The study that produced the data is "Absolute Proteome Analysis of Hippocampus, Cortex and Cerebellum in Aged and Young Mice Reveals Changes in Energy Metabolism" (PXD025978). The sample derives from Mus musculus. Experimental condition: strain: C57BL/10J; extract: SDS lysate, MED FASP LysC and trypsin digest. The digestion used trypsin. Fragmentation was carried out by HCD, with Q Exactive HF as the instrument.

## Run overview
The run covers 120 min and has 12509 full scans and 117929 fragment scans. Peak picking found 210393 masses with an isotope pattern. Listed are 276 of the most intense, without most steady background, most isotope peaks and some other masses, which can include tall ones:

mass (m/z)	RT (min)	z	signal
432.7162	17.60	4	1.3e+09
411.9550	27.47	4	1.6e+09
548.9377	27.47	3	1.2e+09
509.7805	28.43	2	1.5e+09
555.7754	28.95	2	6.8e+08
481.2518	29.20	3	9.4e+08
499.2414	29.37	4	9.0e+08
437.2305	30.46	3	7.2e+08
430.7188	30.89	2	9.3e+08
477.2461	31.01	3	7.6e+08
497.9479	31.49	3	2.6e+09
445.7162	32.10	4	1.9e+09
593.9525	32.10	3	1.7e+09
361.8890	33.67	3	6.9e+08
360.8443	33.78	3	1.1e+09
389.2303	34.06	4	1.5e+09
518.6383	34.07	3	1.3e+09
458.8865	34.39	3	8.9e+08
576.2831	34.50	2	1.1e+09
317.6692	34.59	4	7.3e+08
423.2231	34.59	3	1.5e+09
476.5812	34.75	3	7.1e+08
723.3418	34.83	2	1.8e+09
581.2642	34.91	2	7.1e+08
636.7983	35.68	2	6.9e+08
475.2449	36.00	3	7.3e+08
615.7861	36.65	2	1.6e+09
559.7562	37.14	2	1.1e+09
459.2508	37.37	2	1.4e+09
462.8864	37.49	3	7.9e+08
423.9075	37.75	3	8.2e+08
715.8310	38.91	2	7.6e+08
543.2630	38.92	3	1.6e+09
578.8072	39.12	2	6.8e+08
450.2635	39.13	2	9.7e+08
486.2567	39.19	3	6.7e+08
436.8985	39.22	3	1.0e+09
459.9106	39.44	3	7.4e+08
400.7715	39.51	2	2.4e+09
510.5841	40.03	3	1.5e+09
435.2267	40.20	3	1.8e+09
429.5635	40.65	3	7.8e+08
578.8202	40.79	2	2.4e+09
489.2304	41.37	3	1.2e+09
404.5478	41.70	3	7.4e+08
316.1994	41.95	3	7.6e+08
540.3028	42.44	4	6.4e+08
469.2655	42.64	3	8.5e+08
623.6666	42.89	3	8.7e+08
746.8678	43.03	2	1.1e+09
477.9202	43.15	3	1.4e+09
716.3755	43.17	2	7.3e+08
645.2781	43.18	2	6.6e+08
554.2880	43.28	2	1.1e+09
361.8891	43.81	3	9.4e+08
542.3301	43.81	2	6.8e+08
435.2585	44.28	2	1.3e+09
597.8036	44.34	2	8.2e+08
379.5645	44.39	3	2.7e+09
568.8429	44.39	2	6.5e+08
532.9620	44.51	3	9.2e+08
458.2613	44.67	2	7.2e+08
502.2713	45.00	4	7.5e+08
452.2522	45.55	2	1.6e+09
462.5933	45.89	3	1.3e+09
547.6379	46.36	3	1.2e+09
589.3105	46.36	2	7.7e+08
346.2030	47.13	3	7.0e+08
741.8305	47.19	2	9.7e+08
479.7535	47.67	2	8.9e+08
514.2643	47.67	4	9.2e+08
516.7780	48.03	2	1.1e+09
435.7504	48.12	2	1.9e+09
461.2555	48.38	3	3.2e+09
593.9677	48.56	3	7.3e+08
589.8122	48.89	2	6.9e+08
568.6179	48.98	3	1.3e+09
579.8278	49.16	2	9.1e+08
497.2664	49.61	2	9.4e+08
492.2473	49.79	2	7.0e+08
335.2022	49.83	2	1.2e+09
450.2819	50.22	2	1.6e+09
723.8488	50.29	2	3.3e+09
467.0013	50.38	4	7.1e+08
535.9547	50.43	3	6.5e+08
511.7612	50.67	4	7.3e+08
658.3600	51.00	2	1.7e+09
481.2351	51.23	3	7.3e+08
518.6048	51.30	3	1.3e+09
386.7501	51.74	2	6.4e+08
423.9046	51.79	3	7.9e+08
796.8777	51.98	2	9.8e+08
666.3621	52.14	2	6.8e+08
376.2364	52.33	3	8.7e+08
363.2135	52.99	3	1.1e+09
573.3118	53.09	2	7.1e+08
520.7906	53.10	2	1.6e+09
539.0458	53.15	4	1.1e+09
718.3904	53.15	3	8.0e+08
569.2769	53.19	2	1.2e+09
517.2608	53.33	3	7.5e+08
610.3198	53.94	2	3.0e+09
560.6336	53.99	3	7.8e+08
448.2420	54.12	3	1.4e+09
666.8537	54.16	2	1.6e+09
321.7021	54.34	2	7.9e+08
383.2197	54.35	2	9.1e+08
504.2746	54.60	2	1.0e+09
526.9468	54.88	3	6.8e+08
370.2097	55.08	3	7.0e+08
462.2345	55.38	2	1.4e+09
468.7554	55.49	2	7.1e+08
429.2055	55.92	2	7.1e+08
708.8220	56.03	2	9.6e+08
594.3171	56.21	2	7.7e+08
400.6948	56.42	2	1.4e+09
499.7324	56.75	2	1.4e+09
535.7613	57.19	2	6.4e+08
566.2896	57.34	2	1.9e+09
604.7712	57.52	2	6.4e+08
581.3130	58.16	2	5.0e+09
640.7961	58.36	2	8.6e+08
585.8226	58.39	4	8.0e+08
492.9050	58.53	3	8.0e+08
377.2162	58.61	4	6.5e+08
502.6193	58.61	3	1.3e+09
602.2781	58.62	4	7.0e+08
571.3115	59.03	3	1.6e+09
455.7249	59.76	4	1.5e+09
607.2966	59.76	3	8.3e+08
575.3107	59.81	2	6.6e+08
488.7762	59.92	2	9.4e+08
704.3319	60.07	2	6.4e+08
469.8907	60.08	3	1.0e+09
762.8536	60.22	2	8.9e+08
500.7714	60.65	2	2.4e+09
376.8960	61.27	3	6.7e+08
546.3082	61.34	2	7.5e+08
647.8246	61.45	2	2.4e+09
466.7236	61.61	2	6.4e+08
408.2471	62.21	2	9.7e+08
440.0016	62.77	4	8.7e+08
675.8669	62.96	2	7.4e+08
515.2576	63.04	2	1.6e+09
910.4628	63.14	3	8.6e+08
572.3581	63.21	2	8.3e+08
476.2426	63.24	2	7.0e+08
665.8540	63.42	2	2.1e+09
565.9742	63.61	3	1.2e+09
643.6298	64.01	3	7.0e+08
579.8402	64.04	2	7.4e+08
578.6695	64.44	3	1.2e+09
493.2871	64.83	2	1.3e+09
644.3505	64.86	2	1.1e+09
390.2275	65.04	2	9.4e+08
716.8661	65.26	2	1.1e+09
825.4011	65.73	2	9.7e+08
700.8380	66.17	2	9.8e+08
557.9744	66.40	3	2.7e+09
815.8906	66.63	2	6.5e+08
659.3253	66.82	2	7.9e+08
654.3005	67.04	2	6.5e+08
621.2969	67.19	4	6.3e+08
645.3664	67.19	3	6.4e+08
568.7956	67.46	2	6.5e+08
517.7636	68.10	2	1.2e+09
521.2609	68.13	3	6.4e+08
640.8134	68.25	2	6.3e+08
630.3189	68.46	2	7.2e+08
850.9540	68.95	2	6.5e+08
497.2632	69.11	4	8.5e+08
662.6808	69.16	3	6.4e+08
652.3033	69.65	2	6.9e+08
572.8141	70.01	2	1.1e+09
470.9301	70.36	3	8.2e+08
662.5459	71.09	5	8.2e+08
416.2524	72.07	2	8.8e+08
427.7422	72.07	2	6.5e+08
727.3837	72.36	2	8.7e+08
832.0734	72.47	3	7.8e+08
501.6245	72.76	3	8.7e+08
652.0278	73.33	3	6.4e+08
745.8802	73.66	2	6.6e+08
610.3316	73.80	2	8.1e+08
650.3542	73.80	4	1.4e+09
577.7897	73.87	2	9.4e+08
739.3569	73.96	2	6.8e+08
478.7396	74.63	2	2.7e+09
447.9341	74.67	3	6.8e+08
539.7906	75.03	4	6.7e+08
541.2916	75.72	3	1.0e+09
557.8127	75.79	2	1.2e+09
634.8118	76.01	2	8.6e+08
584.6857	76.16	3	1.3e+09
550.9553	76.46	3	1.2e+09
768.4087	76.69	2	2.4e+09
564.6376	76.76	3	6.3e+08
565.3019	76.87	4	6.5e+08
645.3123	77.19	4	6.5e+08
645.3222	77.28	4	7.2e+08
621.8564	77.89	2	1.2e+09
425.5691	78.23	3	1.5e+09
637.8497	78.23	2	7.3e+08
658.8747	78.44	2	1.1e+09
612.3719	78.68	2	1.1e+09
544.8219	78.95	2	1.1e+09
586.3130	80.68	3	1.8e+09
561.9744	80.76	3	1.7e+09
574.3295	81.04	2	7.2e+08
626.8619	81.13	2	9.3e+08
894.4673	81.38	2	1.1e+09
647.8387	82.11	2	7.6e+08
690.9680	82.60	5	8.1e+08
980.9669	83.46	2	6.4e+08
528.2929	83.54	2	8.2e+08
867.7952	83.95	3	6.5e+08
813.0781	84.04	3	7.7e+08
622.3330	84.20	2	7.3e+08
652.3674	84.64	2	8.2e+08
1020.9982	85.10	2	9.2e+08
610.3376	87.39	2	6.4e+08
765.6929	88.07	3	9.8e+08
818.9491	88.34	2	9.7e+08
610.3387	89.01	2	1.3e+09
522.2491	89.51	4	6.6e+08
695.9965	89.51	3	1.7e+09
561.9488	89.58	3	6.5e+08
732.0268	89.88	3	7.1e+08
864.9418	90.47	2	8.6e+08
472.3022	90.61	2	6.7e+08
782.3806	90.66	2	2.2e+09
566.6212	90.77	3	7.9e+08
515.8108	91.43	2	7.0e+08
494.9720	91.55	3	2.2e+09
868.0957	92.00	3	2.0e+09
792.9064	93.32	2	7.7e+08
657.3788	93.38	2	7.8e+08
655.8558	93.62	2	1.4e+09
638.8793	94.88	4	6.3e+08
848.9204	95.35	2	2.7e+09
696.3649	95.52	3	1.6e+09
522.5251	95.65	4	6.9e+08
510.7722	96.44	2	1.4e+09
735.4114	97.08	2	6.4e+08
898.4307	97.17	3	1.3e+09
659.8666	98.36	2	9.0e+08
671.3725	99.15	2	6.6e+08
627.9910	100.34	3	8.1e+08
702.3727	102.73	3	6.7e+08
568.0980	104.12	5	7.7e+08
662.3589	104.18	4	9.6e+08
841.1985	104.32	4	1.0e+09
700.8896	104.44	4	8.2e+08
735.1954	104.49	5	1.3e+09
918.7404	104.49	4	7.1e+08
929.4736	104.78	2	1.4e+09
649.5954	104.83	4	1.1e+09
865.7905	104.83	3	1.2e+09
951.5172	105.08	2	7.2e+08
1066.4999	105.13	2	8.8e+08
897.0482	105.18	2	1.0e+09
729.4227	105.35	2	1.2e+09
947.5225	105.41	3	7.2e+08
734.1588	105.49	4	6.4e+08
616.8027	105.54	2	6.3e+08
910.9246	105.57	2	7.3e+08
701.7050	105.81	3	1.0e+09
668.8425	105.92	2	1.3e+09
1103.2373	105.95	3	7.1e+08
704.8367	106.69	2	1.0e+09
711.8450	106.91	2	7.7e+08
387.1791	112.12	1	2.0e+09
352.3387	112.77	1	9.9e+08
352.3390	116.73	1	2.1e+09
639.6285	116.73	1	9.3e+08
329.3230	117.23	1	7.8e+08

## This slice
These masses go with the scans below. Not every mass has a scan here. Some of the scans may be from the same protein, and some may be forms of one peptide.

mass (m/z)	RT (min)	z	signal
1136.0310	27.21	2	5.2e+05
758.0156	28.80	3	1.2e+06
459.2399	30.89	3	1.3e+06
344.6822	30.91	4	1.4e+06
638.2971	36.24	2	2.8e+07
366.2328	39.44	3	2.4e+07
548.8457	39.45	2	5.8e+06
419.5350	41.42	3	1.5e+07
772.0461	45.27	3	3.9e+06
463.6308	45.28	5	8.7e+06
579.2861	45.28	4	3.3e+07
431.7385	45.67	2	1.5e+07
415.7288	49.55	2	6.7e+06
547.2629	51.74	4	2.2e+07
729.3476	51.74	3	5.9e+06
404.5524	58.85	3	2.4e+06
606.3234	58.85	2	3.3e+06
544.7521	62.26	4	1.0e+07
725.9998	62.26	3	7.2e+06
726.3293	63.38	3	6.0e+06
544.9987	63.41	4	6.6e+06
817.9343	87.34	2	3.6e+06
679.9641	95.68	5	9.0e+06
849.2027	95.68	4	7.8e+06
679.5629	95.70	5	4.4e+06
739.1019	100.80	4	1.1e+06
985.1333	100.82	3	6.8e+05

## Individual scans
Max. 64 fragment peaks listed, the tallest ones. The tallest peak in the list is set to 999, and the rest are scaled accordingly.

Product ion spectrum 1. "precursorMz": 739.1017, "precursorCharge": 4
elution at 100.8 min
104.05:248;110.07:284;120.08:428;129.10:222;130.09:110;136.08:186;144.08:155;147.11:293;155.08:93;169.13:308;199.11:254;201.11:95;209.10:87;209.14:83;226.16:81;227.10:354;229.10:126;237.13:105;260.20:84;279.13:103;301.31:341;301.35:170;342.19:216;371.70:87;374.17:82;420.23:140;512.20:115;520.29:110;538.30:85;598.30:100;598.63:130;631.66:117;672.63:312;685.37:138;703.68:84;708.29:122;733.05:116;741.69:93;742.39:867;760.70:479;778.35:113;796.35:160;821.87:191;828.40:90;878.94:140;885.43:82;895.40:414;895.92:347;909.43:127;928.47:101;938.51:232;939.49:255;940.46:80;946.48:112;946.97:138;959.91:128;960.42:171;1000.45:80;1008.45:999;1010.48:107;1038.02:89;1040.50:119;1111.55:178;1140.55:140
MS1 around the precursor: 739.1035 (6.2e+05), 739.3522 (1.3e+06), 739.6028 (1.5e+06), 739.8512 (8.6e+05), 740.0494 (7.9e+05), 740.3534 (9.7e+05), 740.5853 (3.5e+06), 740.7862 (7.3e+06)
Interpreted peaks:
147.11,y1
512.20,y4
778.35,y14^2
821.87,y15^2
895.40,y16^2
959.91,y17^2
1008.45,y18^2
672.63,y18^3
237.13,b2
538.30,b5
685.37,b6
742.39,b7
371.70,b7^2
420.23,b8^2
938.51,b9
928.47,b18^2
129.10,y1-H2O
130.09,y1-NH3
520.29,b5-H2O
209.14,a2
155.08,internal GP
199.11,internal PE-CO
227.10,internal PE
374.17,internal PEF
104.05,imm M
110.07,imm H
120.08,imm F
960.42,y17^2 iso1
Possible sequences:
* HVLSTFGPVPEFSGATVERVSEDMCMK (prob. 99%)

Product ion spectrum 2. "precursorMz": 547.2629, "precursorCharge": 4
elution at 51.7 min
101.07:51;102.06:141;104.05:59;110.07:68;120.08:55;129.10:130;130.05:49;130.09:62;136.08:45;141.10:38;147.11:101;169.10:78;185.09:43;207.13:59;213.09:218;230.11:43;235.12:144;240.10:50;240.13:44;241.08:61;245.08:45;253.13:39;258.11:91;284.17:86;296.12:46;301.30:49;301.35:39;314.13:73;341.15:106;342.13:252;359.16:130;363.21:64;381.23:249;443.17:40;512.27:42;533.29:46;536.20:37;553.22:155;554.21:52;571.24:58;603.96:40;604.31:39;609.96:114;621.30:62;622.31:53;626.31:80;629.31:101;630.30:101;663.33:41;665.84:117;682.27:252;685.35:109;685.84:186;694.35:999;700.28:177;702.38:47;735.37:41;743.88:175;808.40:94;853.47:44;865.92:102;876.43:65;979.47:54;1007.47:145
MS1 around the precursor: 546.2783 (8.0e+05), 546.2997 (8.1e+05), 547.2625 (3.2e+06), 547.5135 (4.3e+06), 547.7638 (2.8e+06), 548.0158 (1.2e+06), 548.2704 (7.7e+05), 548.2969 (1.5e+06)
Interpreted peaks:
147.11,y1
284.17,y2
381.23,y3
512.27,y4
626.31,y5
665.84,y11^2
694.35,y12^2
743.88,y13^2
808.40,y14^2
865.92,y15^2
609.96,y16^3
258.11,b2
359.16,b3
571.24,b5
700.28,b6
129.10,y1-H2O
130.09,y1-NH3
363.21,y3-H2O
685.35,y12-H2O^2
685.84,y12-NH3^2
735.37,y13-NH3^2
240.10,b2-H2O
241.08,b2-NH3
341.15,b3-H2O
342.13,b3-NH3
553.22,b5-H2O
554.21,b5-NH3
682.27,b6-H2O
101.07,a1
230.11,a2
185.09,internal PD-CO
207.13,internal PH-CO
213.09,internal PD
235.12,internal PH
245.08,internal DE
296.12,internal TPD-H2O
314.13,internal TPD
102.06,imm E
104.05,imm M
110.07,imm H
120.08,imm F
Possible sequences:
* QETPDEVGSQRFSVNMPHK (prob. 99%)

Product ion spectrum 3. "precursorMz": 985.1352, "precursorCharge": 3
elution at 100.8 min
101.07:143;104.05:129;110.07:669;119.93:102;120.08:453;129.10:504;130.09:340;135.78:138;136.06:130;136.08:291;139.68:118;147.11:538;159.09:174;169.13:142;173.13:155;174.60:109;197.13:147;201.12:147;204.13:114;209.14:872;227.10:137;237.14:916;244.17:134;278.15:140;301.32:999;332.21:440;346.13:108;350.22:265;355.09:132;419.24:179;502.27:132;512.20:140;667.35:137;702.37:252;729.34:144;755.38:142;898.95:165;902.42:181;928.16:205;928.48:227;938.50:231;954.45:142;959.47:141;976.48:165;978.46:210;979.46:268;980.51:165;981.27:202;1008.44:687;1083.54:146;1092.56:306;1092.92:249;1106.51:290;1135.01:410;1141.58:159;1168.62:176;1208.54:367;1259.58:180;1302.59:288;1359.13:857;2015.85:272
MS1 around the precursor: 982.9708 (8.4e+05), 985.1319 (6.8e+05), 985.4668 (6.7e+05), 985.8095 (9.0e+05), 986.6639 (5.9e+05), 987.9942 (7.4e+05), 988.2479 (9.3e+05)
Same neutral mass as scan 1, at another charge and at about the same time. Recurring here: scan 1's b2, b9, b18^2, y1, y4 and y18^2.
Interpreted peaks:
147.11,y1
278.15,y2
512.20,y4
1008.44,y18^2
1106.51,y20^2
1135.01,y21^2
1208.54,y22^2
1302.59,y24^2
1359.13,y25^2
237.14,b2
350.22,b3
938.50,b9
928.48,b18^2
129.10,y1-H2O
130.09,y1-NH3
332.21,b3-H2O
419.24,b4-H2O
667.35,b6-H2O
209.14,a2
979.46,prec-NH3^3
169.13,internal PV-CO
173.13,internal LS-CO
197.13,internal PV
201.12,internal LS
227.10,internal PE
104.05,imm M
110.07,imm H
120.08,imm F
Possible sequences:
* HVLSTFGPVPEFSGATVERVSEDMCMK (prob. 90%)

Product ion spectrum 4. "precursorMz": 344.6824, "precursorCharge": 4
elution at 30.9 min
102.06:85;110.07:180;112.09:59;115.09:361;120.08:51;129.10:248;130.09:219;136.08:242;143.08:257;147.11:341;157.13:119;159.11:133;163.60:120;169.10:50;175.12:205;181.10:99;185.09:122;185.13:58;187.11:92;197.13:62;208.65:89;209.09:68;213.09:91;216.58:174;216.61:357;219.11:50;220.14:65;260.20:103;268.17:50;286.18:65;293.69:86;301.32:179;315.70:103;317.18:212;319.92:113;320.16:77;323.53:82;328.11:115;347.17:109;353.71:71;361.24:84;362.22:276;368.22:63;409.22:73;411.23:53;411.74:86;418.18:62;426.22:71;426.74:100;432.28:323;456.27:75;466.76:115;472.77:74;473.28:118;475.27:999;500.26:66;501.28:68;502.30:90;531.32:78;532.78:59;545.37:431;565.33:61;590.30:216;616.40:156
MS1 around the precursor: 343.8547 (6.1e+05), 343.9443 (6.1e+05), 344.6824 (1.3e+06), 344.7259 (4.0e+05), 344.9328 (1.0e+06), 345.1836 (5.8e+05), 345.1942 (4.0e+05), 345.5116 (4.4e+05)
Interpreted peaks:
175.12,y1
293.69,y5^2
362.22,y6^2
426.74,y7^2
475.27,y8^2
317.18,y8^3
532.78,y9^2
590.30,y10^2
426.22,y11^3
319.92,y11^4
197.13,b2
456.27,y4-NH3
353.71,y6-NH3^2
466.76,y8-NH3^2
328.11,internal PDD
102.06,imm E
110.07,imm H
112.09,imm R-NH3
320.16,y11^4 iso1
Possible sequences:
* VPDDPEHLAARR (prob. 99%)

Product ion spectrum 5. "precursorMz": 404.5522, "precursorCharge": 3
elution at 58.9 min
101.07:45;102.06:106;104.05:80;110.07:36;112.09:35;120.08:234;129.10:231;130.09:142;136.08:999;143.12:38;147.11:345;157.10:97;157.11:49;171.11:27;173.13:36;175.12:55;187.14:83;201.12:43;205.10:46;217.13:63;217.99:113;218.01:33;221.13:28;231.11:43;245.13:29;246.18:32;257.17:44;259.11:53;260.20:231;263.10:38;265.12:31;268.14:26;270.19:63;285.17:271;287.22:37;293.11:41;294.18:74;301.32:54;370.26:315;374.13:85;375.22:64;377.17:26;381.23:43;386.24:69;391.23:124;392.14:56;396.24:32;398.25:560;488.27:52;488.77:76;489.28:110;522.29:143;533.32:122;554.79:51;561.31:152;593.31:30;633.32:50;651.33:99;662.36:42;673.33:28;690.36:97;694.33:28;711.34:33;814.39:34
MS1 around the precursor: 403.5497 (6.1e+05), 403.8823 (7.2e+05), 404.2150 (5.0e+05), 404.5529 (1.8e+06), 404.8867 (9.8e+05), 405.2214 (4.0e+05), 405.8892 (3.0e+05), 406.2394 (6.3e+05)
Interpreted peaks:
147.11,y1
260.20,y2
375.22,y3
522.29,y4
651.33,y5
814.39,y6
285.17,b2
398.25,b3
561.31,b4
690.36,b5
129.10,y1-H2O
130.09,y1-NH3
633.32,y5-H2O
268.14,b2-NH3
381.23,b3-NH3
673.33,b5-NH3
257.17,a2
370.26,a3
533.32,a4
662.36,a5
263.10,internal FD
265.12,internal YE-CO
293.11,internal YE
374.13,internal EFD-H2O
392.14,internal EFD
101.07,imm Q
102.06,imm E
112.09,imm R-NH3
120.08,imm F
136.08,imm Y
Possible sequences:
* RQLYEFDIK (prob. 99%)

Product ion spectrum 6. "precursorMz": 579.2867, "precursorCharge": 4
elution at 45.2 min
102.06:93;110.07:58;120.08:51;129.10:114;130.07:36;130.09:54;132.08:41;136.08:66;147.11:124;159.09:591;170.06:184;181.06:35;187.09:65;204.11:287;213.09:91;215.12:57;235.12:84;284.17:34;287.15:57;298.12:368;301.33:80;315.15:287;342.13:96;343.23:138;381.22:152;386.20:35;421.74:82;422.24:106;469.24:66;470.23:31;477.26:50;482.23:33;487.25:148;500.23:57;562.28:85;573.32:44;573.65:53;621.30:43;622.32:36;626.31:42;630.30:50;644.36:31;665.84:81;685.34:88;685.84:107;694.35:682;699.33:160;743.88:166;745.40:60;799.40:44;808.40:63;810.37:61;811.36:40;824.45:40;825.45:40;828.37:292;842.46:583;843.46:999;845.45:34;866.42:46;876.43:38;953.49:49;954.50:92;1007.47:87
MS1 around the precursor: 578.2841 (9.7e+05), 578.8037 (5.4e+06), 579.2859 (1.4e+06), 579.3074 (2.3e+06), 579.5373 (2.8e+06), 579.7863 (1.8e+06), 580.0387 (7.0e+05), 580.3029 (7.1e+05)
Compared with scan 2, this peptide measures about 128.10 Da heavier. The peaks in common include scan 2's y1, y2, y3, y5, y11^2, y12^2, y13^2 and y14^2. Shifted by that mass: scan 2's b2 to 386.20 (b3 here), b3 to 487.25 (b4 here), b5 to 699.33 (b6 here), b6 to 828.37 (b7 here).
Interpreted peaks:
147.11,y1
284.17,y2
381.22,y3
626.31,y5
622.32,y10^2
665.84,y11^2
694.35,y12^2
743.88,y13^2
808.40,y14^2
386.20,b3
487.25,b4
699.33,b6
828.37,b7
129.10,y1-H2O
130.09,y1-NH3
685.34,y12-H2O^2
685.84,y12-NH3^2
799.40,y14-H2O^2
120.08,b2-H2O^2
469.24,b4-H2O
810.37,b7-H2O
1007.47,b18-NH3^2
342.13,internal PDE
102.06,imm E
110.07,imm H
Possible sequences:
* KQETPDEVGSQRFSVNMPHK (prob. 99%)

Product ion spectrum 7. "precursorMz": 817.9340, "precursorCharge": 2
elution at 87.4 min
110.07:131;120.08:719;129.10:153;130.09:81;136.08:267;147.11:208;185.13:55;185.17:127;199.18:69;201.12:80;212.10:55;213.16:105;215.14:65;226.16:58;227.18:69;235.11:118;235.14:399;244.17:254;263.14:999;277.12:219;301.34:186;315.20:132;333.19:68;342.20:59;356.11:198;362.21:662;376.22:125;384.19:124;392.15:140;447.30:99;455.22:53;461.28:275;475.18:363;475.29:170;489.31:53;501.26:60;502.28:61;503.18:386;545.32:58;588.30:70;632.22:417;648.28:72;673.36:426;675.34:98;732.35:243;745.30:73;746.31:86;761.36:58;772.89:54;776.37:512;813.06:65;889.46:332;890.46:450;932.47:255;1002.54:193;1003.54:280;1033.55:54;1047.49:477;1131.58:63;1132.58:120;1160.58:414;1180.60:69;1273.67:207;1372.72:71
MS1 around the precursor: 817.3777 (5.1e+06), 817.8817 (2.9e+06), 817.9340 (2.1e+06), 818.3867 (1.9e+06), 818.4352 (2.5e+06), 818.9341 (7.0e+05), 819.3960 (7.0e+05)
Interpreted peaks:
147.11,y1
244.17,y2
315.20,y3
501.26,y5
588.30,y6
732.35,y8
932.47,y10
1047.49,y11
1160.58,y12
1273.67,y13
1372.72,y14
263.14,b2
362.21,b3
475.29,b4
129.10,y1-H2O
130.09,y1-NH3
226.16,y2-H2O
235.14,a2
447.30,a4
185.17,internal VI-CO
199.18,internal II-CO
201.12,internal LS
213.16,internal VI
227.18,internal II
342.20,internal IID
376.22,internal YVI
489.31,internal YVII
136.08,imm Y
Possible sequences:
* VYVIIDLSGSSGEAPK (prob. 99%)

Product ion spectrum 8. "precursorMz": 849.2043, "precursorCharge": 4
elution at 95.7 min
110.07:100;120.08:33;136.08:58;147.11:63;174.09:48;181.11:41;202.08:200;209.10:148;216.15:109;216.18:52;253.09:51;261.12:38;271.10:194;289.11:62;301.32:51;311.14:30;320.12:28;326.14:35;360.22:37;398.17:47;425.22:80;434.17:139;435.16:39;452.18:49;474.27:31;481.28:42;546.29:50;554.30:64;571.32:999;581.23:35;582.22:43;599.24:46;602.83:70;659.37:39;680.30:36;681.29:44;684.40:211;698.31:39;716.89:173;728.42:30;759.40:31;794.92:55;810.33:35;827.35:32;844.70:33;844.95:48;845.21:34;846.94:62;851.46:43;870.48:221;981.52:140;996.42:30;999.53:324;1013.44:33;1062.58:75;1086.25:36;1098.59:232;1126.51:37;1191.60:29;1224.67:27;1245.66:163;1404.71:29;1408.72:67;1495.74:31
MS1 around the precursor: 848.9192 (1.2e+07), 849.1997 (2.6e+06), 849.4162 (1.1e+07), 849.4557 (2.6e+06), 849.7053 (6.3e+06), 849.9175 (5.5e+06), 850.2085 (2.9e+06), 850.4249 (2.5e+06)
Interpreted peaks:
147.11,y1
481.28,y9^2
1191.60,y11
1404.71,y13
759.40,y14^2
794.92,y15^2
851.46,y16^2
981.52,y18^2
1086.25,y30^3
209.10,b2
546.29,b10^2
602.83,b11^2
659.37,b12^2
716.89,b13^2
846.94,b15^2
181.11,a2
844.70,prec-H2O^4
844.95,prec-NH3^4
110.07,imm H
120.08,imm F
136.08,imm Y
Possible sequences:
* HAVGPRPQTFLLDPYIALNVDDSRIGQTATK (prob. 90%)
Further peaks fit a co-eluting peptide: NSSYFVEWIPNNVK [z=2] - b2 202.08, b3 289.11, y3 360.22, b4 452.18, y4 474.27, y5 571.32, b5 599.24, y6 684.40, b6 698.31, b7 827.35, y7 870.48, y8 999.53, y9 1098.59, b9 1126.51, y10 1245.66, y11 1408.72

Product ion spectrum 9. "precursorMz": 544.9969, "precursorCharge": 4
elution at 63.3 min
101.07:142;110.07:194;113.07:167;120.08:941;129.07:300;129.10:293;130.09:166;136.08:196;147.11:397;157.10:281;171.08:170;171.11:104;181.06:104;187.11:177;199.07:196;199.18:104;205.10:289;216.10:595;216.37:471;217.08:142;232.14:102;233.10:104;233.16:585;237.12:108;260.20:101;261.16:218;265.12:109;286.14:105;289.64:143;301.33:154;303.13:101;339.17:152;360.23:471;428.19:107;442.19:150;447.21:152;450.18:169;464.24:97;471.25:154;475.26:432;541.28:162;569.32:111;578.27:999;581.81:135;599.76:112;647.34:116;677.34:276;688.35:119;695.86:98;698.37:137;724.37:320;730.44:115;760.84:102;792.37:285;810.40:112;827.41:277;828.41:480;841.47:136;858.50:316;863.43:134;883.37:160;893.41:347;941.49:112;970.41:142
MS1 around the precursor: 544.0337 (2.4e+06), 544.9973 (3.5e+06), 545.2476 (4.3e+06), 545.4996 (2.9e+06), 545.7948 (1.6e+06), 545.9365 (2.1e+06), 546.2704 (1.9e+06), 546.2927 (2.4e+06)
Interpreted peaks:
147.11,y1
360.23,y3
475.26,y4
578.27,y5
289.64,y5^2
677.34,y6
339.17,y6^2
792.37,y7
893.41,y8
447.21,y8^2
760.84,y13^2
216.10,b2
303.13,b3
129.10,y1-H2O
130.09,y1-NH3
199.07,b2-NH3
217.08,internal TD
110.07,imm H
120.08,imm F
Possible sequences:
* TNSPAWHDEFVTDVCN[Deamidated]GRK (prob. 99%)

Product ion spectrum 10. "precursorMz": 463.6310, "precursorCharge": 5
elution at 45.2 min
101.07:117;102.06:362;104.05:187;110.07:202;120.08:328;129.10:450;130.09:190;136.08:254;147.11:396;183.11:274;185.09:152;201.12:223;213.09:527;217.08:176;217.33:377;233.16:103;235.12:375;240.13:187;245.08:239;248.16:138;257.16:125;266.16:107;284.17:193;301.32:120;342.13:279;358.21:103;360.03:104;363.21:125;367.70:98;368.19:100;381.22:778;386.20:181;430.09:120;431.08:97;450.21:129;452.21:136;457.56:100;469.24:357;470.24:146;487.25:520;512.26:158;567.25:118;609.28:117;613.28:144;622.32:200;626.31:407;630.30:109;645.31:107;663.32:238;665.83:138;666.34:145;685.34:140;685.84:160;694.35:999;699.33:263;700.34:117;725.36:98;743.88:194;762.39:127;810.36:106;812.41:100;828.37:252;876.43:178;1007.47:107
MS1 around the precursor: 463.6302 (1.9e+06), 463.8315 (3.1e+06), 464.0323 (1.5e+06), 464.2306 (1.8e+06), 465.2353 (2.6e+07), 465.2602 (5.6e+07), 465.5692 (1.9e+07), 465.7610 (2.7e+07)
The same neutral mass as scan 6, at another charge and at about the same time. The peaks in common include that scan's y1, y2, y3, y5, y10^2, y11^2, y12^2 and y13^2.
Interpreted peaks:
147.11,y1
284.17,y2
381.22,y3
512.26,y4
626.31,y5
812.41,y7
622.32,y10^2
665.83,y11^2
694.35,y12^2
743.88,y13^2
257.16,b2
386.20,b3
487.25,b4
699.33,b6
828.37,b7
645.31,b17^3
129.10,y1-H2O
130.09,y1-NH3
266.16,y2-H2O
609.28,y5-NH3
685.34,y12-H2O^2
240.13,b2-NH3
120.08,b2-H2O^2
368.19,b3-H2O
185.09,b3-NH3^2
469.24,b4-H2O
810.36,b7-H2O
1007.47,b18-NH3^2
358.21,a3
213.09,internal PD
217.08,internal DE-CO
235.12,internal PH
245.08,internal DE
342.13,internal PDE
101.07,imm Q
102.06,imm E
104.05,imm M
110.07,imm H
666.34,y11^2 iso1
685.84,y12-H2O^2 iso1
Possible sequences:
* KQETPDEVGSQRFSVNMPHK (prob. 99%)

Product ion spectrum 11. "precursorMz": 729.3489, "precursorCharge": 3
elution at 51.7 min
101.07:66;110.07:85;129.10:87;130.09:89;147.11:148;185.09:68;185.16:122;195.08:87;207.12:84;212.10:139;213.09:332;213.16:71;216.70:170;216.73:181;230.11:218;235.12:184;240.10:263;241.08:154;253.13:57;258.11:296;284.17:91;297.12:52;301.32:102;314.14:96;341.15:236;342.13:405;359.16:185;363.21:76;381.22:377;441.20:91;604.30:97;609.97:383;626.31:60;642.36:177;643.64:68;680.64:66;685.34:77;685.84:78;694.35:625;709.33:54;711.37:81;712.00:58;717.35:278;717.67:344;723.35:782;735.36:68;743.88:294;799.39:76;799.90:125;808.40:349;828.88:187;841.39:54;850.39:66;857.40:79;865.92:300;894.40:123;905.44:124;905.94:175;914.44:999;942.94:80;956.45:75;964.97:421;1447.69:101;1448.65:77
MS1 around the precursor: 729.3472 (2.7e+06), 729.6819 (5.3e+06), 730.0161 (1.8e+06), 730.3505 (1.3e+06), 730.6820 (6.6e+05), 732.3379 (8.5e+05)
Same neutral mass as scan 2, in a different charge state and at about the same time. Recurring here: scan 2's y2, y3, y5, y12^2, y13^2, y14^2, y15^2 and y16^3.
Interpreted peaks:
147.11,y1
284.17,y2
381.22,y3
626.31,y5
694.35,y12^2
743.88,y13^2
808.40,y14^2
865.92,y15^2
914.44,y16^2
609.97,y16^3
964.97,y17^2
258.11,b2
359.16,b3
129.10,y1-H2O
130.09,y1-NH3
363.21,y3-H2O
685.34,y12-H2O^2
685.84,y12-NH3^2
735.36,y13-NH3^2
857.40,y15-NH3^2
905.44,y16-H2O^2
905.94,y16-NH3^2
956.45,y17-NH3^2
240.10,b2-H2O
241.08,b2-NH3
341.15,b3-H2O
342.13,b3-NH3
828.88,b15-H2O^2
894.40,b16-H2O^2
101.07,a1
230.11,a2
723.35,prec-H2O^3
185.09,internal PD-CO
207.12,internal PH-CO
213.09,internal PD
235.12,internal PH
314.14,internal TPD
441.20,internal PDEV
110.07,imm H
Possible sequences:
* QETPDEVGSQRFSVNMPHK (prob. 99%)

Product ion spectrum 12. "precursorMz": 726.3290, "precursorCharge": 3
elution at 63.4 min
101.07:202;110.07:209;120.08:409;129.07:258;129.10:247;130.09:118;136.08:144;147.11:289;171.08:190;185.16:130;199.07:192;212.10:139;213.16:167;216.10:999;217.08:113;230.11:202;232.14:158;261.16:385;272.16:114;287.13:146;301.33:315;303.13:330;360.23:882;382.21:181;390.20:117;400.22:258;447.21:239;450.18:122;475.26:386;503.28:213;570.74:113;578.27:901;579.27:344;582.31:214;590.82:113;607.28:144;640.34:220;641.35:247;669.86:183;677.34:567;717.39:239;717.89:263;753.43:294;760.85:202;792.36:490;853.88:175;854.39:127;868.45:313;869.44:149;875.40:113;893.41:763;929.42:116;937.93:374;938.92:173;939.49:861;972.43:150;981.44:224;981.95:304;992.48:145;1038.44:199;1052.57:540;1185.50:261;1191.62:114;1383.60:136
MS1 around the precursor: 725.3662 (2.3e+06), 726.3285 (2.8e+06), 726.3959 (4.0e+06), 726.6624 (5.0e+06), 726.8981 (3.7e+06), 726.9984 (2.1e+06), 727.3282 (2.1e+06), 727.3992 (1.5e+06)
The same neutral mass as scan 9, in a different charge state and at about the same time. Recurring here: scan 9's y3, y4, y5, y6, y7, y8, y8^2 and y13^2.
Interpreted peaks:
147.11,y1
360.23,y3
475.26,y4
578.27,y5
677.34,y6
792.36,y7
893.41,y8
447.21,y8^2
992.48,y9
1383.60,y12
760.85,y13^2
853.88,y14^2
937.93,y16^2
981.44,y17^2
216.10,b2
303.13,b3
1038.44,b9
1185.50,b10
129.10,y1-H2O
130.09,y1-NH3
875.40,y8-H2O
929.42,y16-NH3^2
972.43,y17-H2O^2
199.07,b2-NH3
217.08,internal TD
110.07,imm H
120.08,imm F
981.95,y17^2 iso1
Possible sequences:
* TNSPAWHDEFVTDVCN[Deamidated]GRK (prob. 99%)

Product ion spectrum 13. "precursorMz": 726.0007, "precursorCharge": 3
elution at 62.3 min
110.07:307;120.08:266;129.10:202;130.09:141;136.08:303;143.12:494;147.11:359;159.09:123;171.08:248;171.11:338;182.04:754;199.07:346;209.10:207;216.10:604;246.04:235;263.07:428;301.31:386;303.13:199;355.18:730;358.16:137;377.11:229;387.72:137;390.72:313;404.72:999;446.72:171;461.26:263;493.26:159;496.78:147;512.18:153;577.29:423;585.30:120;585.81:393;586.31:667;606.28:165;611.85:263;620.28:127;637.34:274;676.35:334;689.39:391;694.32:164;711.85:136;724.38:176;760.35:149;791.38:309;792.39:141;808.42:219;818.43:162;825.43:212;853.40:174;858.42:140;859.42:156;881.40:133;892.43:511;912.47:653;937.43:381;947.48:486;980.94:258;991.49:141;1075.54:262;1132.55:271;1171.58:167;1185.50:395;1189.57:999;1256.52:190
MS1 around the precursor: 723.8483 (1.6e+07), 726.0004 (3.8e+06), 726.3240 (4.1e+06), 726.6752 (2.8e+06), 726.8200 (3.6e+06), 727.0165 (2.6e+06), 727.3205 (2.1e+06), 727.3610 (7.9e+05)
Relative to scan 9, this peptide measures about 0.98 Da lighter. Recurring here: that scan's b2, b3 and y1. Shifted by that mass, divided by the ion's charge: scan 9's y5 to 577.29, y6 to 676.35, y7 to 791.38, y8 to 892.43, y8^2 to 446.72.
Interpreted peaks:
147.11,y1
577.29,y5
676.35,y6
791.38,y7
892.43,y8
446.72,y8^2
991.49,y9
760.35,y13^2
853.40,y14^2
937.43,y16^2
980.94,y17^2
216.10,b2
303.13,b3
1185.50,b10
129.10,y1-H2O
130.09,y1-NH3
199.07,b2-NH3
110.07,imm H
120.08,imm F
159.09,imm W
Possible sequences:
* TNSPAWHDEFVTDVCNGRK (prob. 99%)
Further peaks fit a co-eluting peptide: DM[Oxidation]GGYSTTTDFIK [z=2] - b2 263.07, b4 377.11, y6 724.38, y7 825.43, y8 912.47, y9 1075.54, y10 1132.55, y11 1189.57

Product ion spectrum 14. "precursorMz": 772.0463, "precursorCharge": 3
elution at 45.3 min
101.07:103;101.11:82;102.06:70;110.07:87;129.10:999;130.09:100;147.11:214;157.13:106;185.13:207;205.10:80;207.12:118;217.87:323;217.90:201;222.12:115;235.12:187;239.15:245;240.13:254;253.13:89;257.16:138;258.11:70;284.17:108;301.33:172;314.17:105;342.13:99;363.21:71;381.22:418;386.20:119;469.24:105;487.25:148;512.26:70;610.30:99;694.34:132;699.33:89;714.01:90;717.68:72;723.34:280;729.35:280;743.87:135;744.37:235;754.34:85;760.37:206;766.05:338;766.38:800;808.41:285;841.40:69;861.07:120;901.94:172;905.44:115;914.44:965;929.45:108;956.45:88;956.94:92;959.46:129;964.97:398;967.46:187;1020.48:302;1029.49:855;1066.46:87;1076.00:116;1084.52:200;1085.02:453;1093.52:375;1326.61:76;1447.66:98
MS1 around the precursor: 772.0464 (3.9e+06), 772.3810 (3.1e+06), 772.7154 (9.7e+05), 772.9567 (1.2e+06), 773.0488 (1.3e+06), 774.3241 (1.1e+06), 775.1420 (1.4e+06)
Same neutral mass as scan 6, at another charge and at about the same time. The peaks in common include scan 6's b4, b6, y1, y2, y3, y12^2, y13^2 and y14^2.
Interpreted peaks:
147.11,y1
284.17,y2
381.22,y3
512.26,y4
694.34,y12^2
743.87,y13^2
808.41,y14^2
914.44,y16^2
964.97,y17^2
1029.49,y18^2
1093.52,y19^2
729.35,y19^3
257.16,b2
386.20,b3
487.25,b4
699.33,b6
901.94,b16^2
967.46,b17^2
1084.52,b19^2
129.10,y1-H2O
130.09,y1-NH3
363.21,y3-H2O
905.44,y16-H2O^2
956.45,y17-NH3^2
1020.48,y18-H2O^2
239.15,b2-H2O
240.13,b2-NH3
469.24,b4-H2O
1076.00,b19-NH3^2
101.11,a1
766.05,prec-H2O^3
766.38,prec-NH3^3
207.12,internal PH-CO
235.12,internal PH
258.11,internal QE
342.13,internal PDE
101.07,imm Q
102.06,imm E
110.07,imm H
744.37,y13^2 iso1
1085.02,b19^2 iso1
Possible sequences:
* KQETPDEVGSQRFSVNMPHK (prob. 99%)

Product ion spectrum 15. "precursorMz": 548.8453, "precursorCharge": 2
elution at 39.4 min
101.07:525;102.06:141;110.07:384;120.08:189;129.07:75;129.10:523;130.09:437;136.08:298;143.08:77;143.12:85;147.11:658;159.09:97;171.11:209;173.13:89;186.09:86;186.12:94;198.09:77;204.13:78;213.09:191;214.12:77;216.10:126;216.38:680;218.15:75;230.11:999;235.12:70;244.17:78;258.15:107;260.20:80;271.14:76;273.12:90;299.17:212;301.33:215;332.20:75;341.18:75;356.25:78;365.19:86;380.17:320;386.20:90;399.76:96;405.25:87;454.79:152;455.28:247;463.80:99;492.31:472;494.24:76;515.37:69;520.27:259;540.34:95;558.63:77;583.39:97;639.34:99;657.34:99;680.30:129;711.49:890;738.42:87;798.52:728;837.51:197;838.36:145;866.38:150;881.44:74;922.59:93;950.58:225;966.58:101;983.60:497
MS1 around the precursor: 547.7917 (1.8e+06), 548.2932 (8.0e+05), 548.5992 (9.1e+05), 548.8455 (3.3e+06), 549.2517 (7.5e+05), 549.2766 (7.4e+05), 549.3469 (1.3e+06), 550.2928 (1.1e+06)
Interpreted peaks:
147.11,y1
260.20,y2
515.37,y4
711.49,y6
356.25,y6^2
798.52,y7
399.76,y7^2
463.80,y8^2
983.60,y9
492.31,y9^2
171.11,b2
299.17,b3
386.20,b4
950.58,b9
129.10,y1-H2O
130.09,y1-NH3
454.79,y8-H2O^2
455.28,y8-NH3^2
966.58,y9-NH3
143.12,a2
922.59,a9
540.34,prec-NH3^2
186.09,internal GQ
198.09,internal QS-H2O
216.10,internal QS
273.12,internal GQS
101.07,imm Q
Possible sequences:
* IGQSPVRVLK (prob. 99%)

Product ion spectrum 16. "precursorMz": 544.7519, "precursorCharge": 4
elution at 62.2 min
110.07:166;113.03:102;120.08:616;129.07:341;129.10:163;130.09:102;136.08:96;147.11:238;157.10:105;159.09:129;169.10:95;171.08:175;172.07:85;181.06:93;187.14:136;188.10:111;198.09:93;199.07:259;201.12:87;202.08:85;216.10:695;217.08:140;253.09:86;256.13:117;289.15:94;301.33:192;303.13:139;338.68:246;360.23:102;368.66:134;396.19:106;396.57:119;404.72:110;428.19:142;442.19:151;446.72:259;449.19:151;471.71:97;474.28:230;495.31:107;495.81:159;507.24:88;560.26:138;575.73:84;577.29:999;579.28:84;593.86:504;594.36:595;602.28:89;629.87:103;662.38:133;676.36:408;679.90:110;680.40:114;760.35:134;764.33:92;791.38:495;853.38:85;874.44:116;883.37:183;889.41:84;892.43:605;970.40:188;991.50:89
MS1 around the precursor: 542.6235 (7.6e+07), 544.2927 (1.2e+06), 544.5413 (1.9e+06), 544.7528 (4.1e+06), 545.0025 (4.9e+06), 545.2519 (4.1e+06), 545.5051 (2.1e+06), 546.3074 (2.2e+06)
Same neutral mass as scan 13, at another charge and at about the same time. Recurring here: scan 13's y5, y6, y7, y8, y8^2, y9, y13^2 and y14^2.
Interpreted peaks:
147.11,y1
360.23,y3
474.28,y4
577.29,y5
289.15,y5^2
676.36,y6
338.68,y6^2
791.38,y7
892.43,y8
446.72,y8^2
991.50,y9
760.35,y13^2
507.24,y13^3
853.38,y14^2
216.10,b2
303.13,b3
129.10,y1-H2O
130.09,y1-NH3
560.26,y5-NH3
198.09,b2-H2O
199.07,b2-NH3
188.10,a2
169.10,internal PA
172.07,internal NG
201.12,internal VT
202.08,internal NS
217.08,internal TD
253.09,internal HD
256.13,internal SPA
110.07,imm H
120.08,imm F
159.09,imm W
Possible sequences:
* TNSPAWHDEFVTDVCNGRK (prob. 99%)

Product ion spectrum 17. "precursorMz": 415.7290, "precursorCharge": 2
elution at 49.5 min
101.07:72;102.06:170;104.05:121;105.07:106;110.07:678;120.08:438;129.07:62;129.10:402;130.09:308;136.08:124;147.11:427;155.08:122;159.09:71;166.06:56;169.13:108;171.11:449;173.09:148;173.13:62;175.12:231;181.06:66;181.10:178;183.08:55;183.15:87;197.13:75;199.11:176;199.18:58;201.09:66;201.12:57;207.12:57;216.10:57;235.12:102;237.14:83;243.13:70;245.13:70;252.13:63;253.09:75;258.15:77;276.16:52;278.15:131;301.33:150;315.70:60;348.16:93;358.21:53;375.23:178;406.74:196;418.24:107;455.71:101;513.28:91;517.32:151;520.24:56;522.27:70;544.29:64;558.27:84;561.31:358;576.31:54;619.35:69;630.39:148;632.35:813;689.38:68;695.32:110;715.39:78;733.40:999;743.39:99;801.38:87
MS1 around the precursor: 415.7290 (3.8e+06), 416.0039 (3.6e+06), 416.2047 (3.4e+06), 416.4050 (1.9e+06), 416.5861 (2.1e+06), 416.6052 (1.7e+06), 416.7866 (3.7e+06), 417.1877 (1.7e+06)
Interpreted peaks:
175.12,y1
375.23,y3
561.31,y4
632.35,y5
733.40,y6
199.11,b2
358.21,y3-NH3
544.29,y4-NH3
715.39,y6-H2O
181.10,b2-H2O
252.13,b3-H2O
171.11,a2
159.09,imm W
Possible sequences:
* PTAWSLR (prob. 99%)

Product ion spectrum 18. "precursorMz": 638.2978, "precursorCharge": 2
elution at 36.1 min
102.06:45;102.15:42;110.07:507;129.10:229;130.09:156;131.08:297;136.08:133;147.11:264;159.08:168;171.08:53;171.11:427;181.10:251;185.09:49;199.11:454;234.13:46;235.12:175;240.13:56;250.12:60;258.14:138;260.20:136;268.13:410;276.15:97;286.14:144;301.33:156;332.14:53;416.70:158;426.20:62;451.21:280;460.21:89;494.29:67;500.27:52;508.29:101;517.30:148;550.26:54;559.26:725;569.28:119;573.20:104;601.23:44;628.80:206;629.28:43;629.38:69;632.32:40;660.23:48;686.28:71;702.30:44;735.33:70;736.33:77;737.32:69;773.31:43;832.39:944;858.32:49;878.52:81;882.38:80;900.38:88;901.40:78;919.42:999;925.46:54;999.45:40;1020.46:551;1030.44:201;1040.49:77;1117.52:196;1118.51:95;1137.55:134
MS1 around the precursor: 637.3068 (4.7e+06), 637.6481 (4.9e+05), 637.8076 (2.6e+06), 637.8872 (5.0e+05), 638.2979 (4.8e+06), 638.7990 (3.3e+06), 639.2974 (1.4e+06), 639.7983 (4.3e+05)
Interpreted peaks:
147.11,y1
260.20,y2
517.30,y4
632.32,y5
735.33,y6
832.39,y7
416.70,y7^2
919.42,y8
460.21,y8^2
1020.46,y9
1117.52,y10
559.26,y10^2
159.08,b2
129.10,y1-H2O
130.09,y1-NH3
500.27,y4-NH3
901.40,y8-H2O
451.21,y8-H2O^2
550.26,y10-H2O^2
426.20,b5-H2O
131.08,a2
171.11,internal PT-CO
181.10,internal PT-H2O
185.09,internal SP
199.11,internal PT
268.13,internal PTS-H2O
286.14,internal PTS
573.20,internal PCDQE
601.23,internal PTSPCD
686.28,internal PCDQEL
102.06,imm E
Possible sequences:
* SAPTSPCDQELK (prob. 99%)

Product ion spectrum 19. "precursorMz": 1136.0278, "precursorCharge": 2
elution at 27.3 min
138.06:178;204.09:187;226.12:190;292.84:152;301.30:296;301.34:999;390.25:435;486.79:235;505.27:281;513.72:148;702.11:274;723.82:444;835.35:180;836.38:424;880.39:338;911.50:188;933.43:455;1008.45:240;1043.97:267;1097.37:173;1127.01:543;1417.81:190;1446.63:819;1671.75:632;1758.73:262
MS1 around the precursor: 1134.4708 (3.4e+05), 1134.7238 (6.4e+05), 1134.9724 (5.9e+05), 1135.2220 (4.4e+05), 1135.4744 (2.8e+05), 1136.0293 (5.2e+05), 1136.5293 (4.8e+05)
Interpreted peaks:
390.25,y3
505.27,y4
836.38,y7
933.43,y8
1446.63,y14
723.82,y14^2
1671.75,y16
1008.45,y20^2
1043.97,y21^2
1127.01,prec-H2O^2
226.12,internal PQ
Possible sequences:
* LAAGAESPQPASGNSPSEDDRSK (prob. 90%)

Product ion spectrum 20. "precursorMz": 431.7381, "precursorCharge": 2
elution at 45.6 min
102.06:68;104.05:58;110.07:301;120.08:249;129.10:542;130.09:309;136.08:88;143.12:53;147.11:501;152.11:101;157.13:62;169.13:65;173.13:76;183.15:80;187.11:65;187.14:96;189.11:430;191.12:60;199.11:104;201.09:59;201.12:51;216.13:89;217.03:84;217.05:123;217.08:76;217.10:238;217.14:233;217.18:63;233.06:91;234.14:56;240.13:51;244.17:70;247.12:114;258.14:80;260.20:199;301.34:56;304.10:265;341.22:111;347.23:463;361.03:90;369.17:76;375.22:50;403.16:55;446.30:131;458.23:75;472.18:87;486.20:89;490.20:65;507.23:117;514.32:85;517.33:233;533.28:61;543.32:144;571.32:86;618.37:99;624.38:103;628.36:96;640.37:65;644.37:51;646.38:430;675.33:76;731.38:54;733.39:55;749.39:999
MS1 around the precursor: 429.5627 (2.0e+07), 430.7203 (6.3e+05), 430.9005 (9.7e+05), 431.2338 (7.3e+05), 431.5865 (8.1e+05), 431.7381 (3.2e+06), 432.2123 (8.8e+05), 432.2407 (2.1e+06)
Interpreted peaks:
147.11,y1
260.20,y2
347.23,y3
446.30,y4
517.33,y5
646.38,y6
749.39,y7
217.10,b2
129.10,y1-H2O
130.09,y1-NH3
628.36,y6-H2O
731.38,y7-H2O
189.11,a2
173.13,internal SL-CO
187.11,internal VS
201.09,internal EA
201.12,internal SL
233.06,internal CE
240.13,internal AVS-H2O
258.14,internal AVS
304.10,internal CEA
403.16,internal CEAV
102.06,imm E
Possible sequences:
* ICEAVSLK (prob. 99%)

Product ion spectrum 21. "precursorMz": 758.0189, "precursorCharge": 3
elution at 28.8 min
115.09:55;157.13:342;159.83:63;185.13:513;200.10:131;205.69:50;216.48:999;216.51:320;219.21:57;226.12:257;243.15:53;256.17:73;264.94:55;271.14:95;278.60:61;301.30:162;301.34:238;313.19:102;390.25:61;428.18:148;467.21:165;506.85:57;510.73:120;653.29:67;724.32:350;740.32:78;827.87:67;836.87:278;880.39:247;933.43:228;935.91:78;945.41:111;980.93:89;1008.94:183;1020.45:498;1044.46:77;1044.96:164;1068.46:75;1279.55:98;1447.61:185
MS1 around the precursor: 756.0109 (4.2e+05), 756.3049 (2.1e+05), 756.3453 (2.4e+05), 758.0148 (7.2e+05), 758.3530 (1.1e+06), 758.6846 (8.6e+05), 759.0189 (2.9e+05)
Against scan 19, this peptide measures about 0.99 Da heavier. The peaks in common include scan 19's y3 and y8. Moved by the same mass, divided by the ion's charge: scan 19's y14 to 1447.61, y14^2 to 724.32, y20^2 to 1008.94, y21^2 to 1044.46.
Interpreted peaks:
390.25,y3
933.43,y8
467.21,y8^2
1020.45,y9
510.73,y9^2
1279.55,y12
1447.61,y14
724.32,y14^2
836.87,y16^2
880.39,y17^2
1008.94,y20^2
1044.46,y21^2
185.13,b2
256.17,b3
313.19,b4
827.87,y16-H2O^2
935.91,y18-H2O^2
157.13,a2
200.10,internal AAG
226.12,internal PQ
271.14,internal AAGA
428.18,internal PASGN[Deamidated]
1044.96,y21^2 iso1
Possible sequences:
* LAAGAESPQPASGN[Deamidated]SPSEDDRSK (prob. 90%)

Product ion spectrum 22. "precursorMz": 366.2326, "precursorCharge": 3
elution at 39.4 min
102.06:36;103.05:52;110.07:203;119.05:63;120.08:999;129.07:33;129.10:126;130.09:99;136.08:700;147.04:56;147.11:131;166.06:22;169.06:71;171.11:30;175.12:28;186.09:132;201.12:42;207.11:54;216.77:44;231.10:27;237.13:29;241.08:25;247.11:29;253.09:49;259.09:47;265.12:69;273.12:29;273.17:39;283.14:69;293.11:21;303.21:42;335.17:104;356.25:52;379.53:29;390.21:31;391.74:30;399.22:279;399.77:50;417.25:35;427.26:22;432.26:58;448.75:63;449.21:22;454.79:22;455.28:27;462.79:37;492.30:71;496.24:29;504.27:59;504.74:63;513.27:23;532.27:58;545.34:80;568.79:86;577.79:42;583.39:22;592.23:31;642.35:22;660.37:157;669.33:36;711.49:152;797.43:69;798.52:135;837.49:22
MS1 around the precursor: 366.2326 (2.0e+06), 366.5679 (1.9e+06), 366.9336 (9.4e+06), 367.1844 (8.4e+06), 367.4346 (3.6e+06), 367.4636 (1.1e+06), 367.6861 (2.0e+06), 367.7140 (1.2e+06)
Same neutral mass as scan 15, in a different charge state and at about the same time. The peaks in common include scan 15's b2, y1, y6, y6^2, y7, y7^2 and y9^2.
Interpreted peaks:
147.11,y1
711.49,y6
356.25,y6^2
798.52,y7
399.77,y7^2
492.30,y9^2
171.11,b2
837.49,b8
129.10,y1-H2O
130.09,y1-NH3
454.79,y8-H2O^2
455.28,y8-NH3^2
Possible sequences:
* IGQSPVRVLK (prob. 90%)
Further peaks fit a co-eluting peptide: FYEEVHDLERK [z=4] - y2 303.21, y3 432.26, y4 545.34, y5 660.37, y6 797.43

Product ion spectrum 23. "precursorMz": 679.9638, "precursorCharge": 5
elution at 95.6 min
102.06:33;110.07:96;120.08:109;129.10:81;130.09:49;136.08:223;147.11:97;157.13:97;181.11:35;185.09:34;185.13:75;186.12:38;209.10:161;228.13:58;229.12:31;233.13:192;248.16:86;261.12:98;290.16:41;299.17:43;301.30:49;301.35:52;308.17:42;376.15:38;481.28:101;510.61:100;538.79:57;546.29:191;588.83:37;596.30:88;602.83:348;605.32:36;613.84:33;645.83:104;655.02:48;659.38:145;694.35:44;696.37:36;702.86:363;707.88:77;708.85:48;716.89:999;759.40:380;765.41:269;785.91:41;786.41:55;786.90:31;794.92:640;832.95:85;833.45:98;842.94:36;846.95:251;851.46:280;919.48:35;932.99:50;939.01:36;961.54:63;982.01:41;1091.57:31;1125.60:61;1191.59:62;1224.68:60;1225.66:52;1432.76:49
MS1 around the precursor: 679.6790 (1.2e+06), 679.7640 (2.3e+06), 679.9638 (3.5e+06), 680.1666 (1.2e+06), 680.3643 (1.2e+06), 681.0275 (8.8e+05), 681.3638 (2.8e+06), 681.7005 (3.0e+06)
Interpreted peaks:
147.11,y1
248.16,y2
961.54,y9
481.28,y9^2
538.79,y10^2
1191.59,y11
596.30,y11^2
645.83,y12^2
702.86,y13^2
759.40,y14^2
794.92,y15^2
851.46,y16^2
932.99,y17^2
209.10,b2
308.17,b3
1091.57,b10
546.29,b10^2
602.83,b11^2
659.38,b12^2
1432.76,b13
716.89,b13^2
765.41,b14^2
510.61,b14^3
846.95,b15^2
939.01,b17^2
129.10,y1-H2O
130.09,y1-NH3
694.35,y13-NH3^2
785.91,y15-H2O^2
786.41,y15-NH3^2
842.94,y16-NH3^2
290.16,b3-H2O
707.88,b13-H2O^2
181.11,a2
157.13,internal IA-CO
185.13,internal IA
228.13,internal LN
229.12,internal LD
233.13,internal PY-CO
261.12,internal PY
299.17,internal ALN
376.15,internal DPY
110.07,imm H
120.08,imm F
136.08,imm Y
Possible sequences:
* HAVGPRPQTFLLDPYIALNVDDSRIGQTATK via the M+2 peak (prob. 99%)

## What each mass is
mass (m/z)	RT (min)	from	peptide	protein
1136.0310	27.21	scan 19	LAAGAESPQPASGNSPSEDDRSK	Prkce
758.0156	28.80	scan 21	LAAGAESPQPASGN[Deamidated]SPSEDDRSK	Prkce
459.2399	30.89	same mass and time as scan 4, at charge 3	VPDDPEHLAARR	Cryl1
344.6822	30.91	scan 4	VPDDPEHLAARR	Cryl1
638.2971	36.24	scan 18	SAPTSPCDQELK	Prkce
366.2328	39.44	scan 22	IGQSPVRVLK	Cryl1
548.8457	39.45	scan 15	IGQSPVRVLK	Cryl1
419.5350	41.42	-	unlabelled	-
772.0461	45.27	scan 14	KQETPDEVGSQRFSVNMPHK	Prkce
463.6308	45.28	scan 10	KQETPDEVGSQRFSVNMPHK	Prkce
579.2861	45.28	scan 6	KQETPDEVGSQRFSVNMPHK	Prkce
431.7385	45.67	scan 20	ICEAVSLK	Prkce
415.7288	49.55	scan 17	PTAWSLR	Prkce
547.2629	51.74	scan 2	QETPDEVGSQRFSVNMPHK	Prkce
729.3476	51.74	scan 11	QETPDEVGSQRFSVNMPHK	Prkce
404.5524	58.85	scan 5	RQLYEFDIK	Gns
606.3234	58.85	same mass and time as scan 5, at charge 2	RQLYEFDIK	Gns
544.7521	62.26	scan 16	TNSPAWHDEFVTDVCNGRK	Prkce
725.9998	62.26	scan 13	TNSPAWHDEFVTDVCNGRK	Prkce
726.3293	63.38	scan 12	TNSPAWHDEFVTDVCN[Deamidated]GRK	Prkce
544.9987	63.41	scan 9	TNSPAWHDEFVTDVCN[Deamidated]GRK	Prkce
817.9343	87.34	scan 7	VYVIIDLSGSSGEAPK	Prkce
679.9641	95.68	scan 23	HAVGPRPQTFLLDPYIALNVDDSRIGQTATK via the M+2 peak	Prkce
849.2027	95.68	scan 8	HAVGPRPQTFLLDPYIALNVDDSRIGQTATK	Prkce
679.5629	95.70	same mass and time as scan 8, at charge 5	HAVGPRPQTFLLDPYIALNVDDSRIGQTATK	Prkce
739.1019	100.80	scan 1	HVLSTFGPVPEFSGATVERVSEDMCMK	Cryl1
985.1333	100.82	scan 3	HVLSTFGPVPEFSGATVERVSEDMCMK	Cryl1

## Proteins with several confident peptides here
- Scans 1, 3, 4, 15 and 22: 3 peptides of Lambda-crystallin homolog (Cryl1, Q99KP3). These scans cover residues 179-188 and 261-299 of its 319 residues.
- Scans 2, 6, 7, 8, 9, 10, 11, 12, 13, 14, 16, 17, 18, 19, 20, 21 and 23: 9 peptides of Protein kinase C epsilon type (Prkce, P16054). These scans cover residues 12-57, 60-78, 125-140, 225-244 and 323-357 of its 737 residues.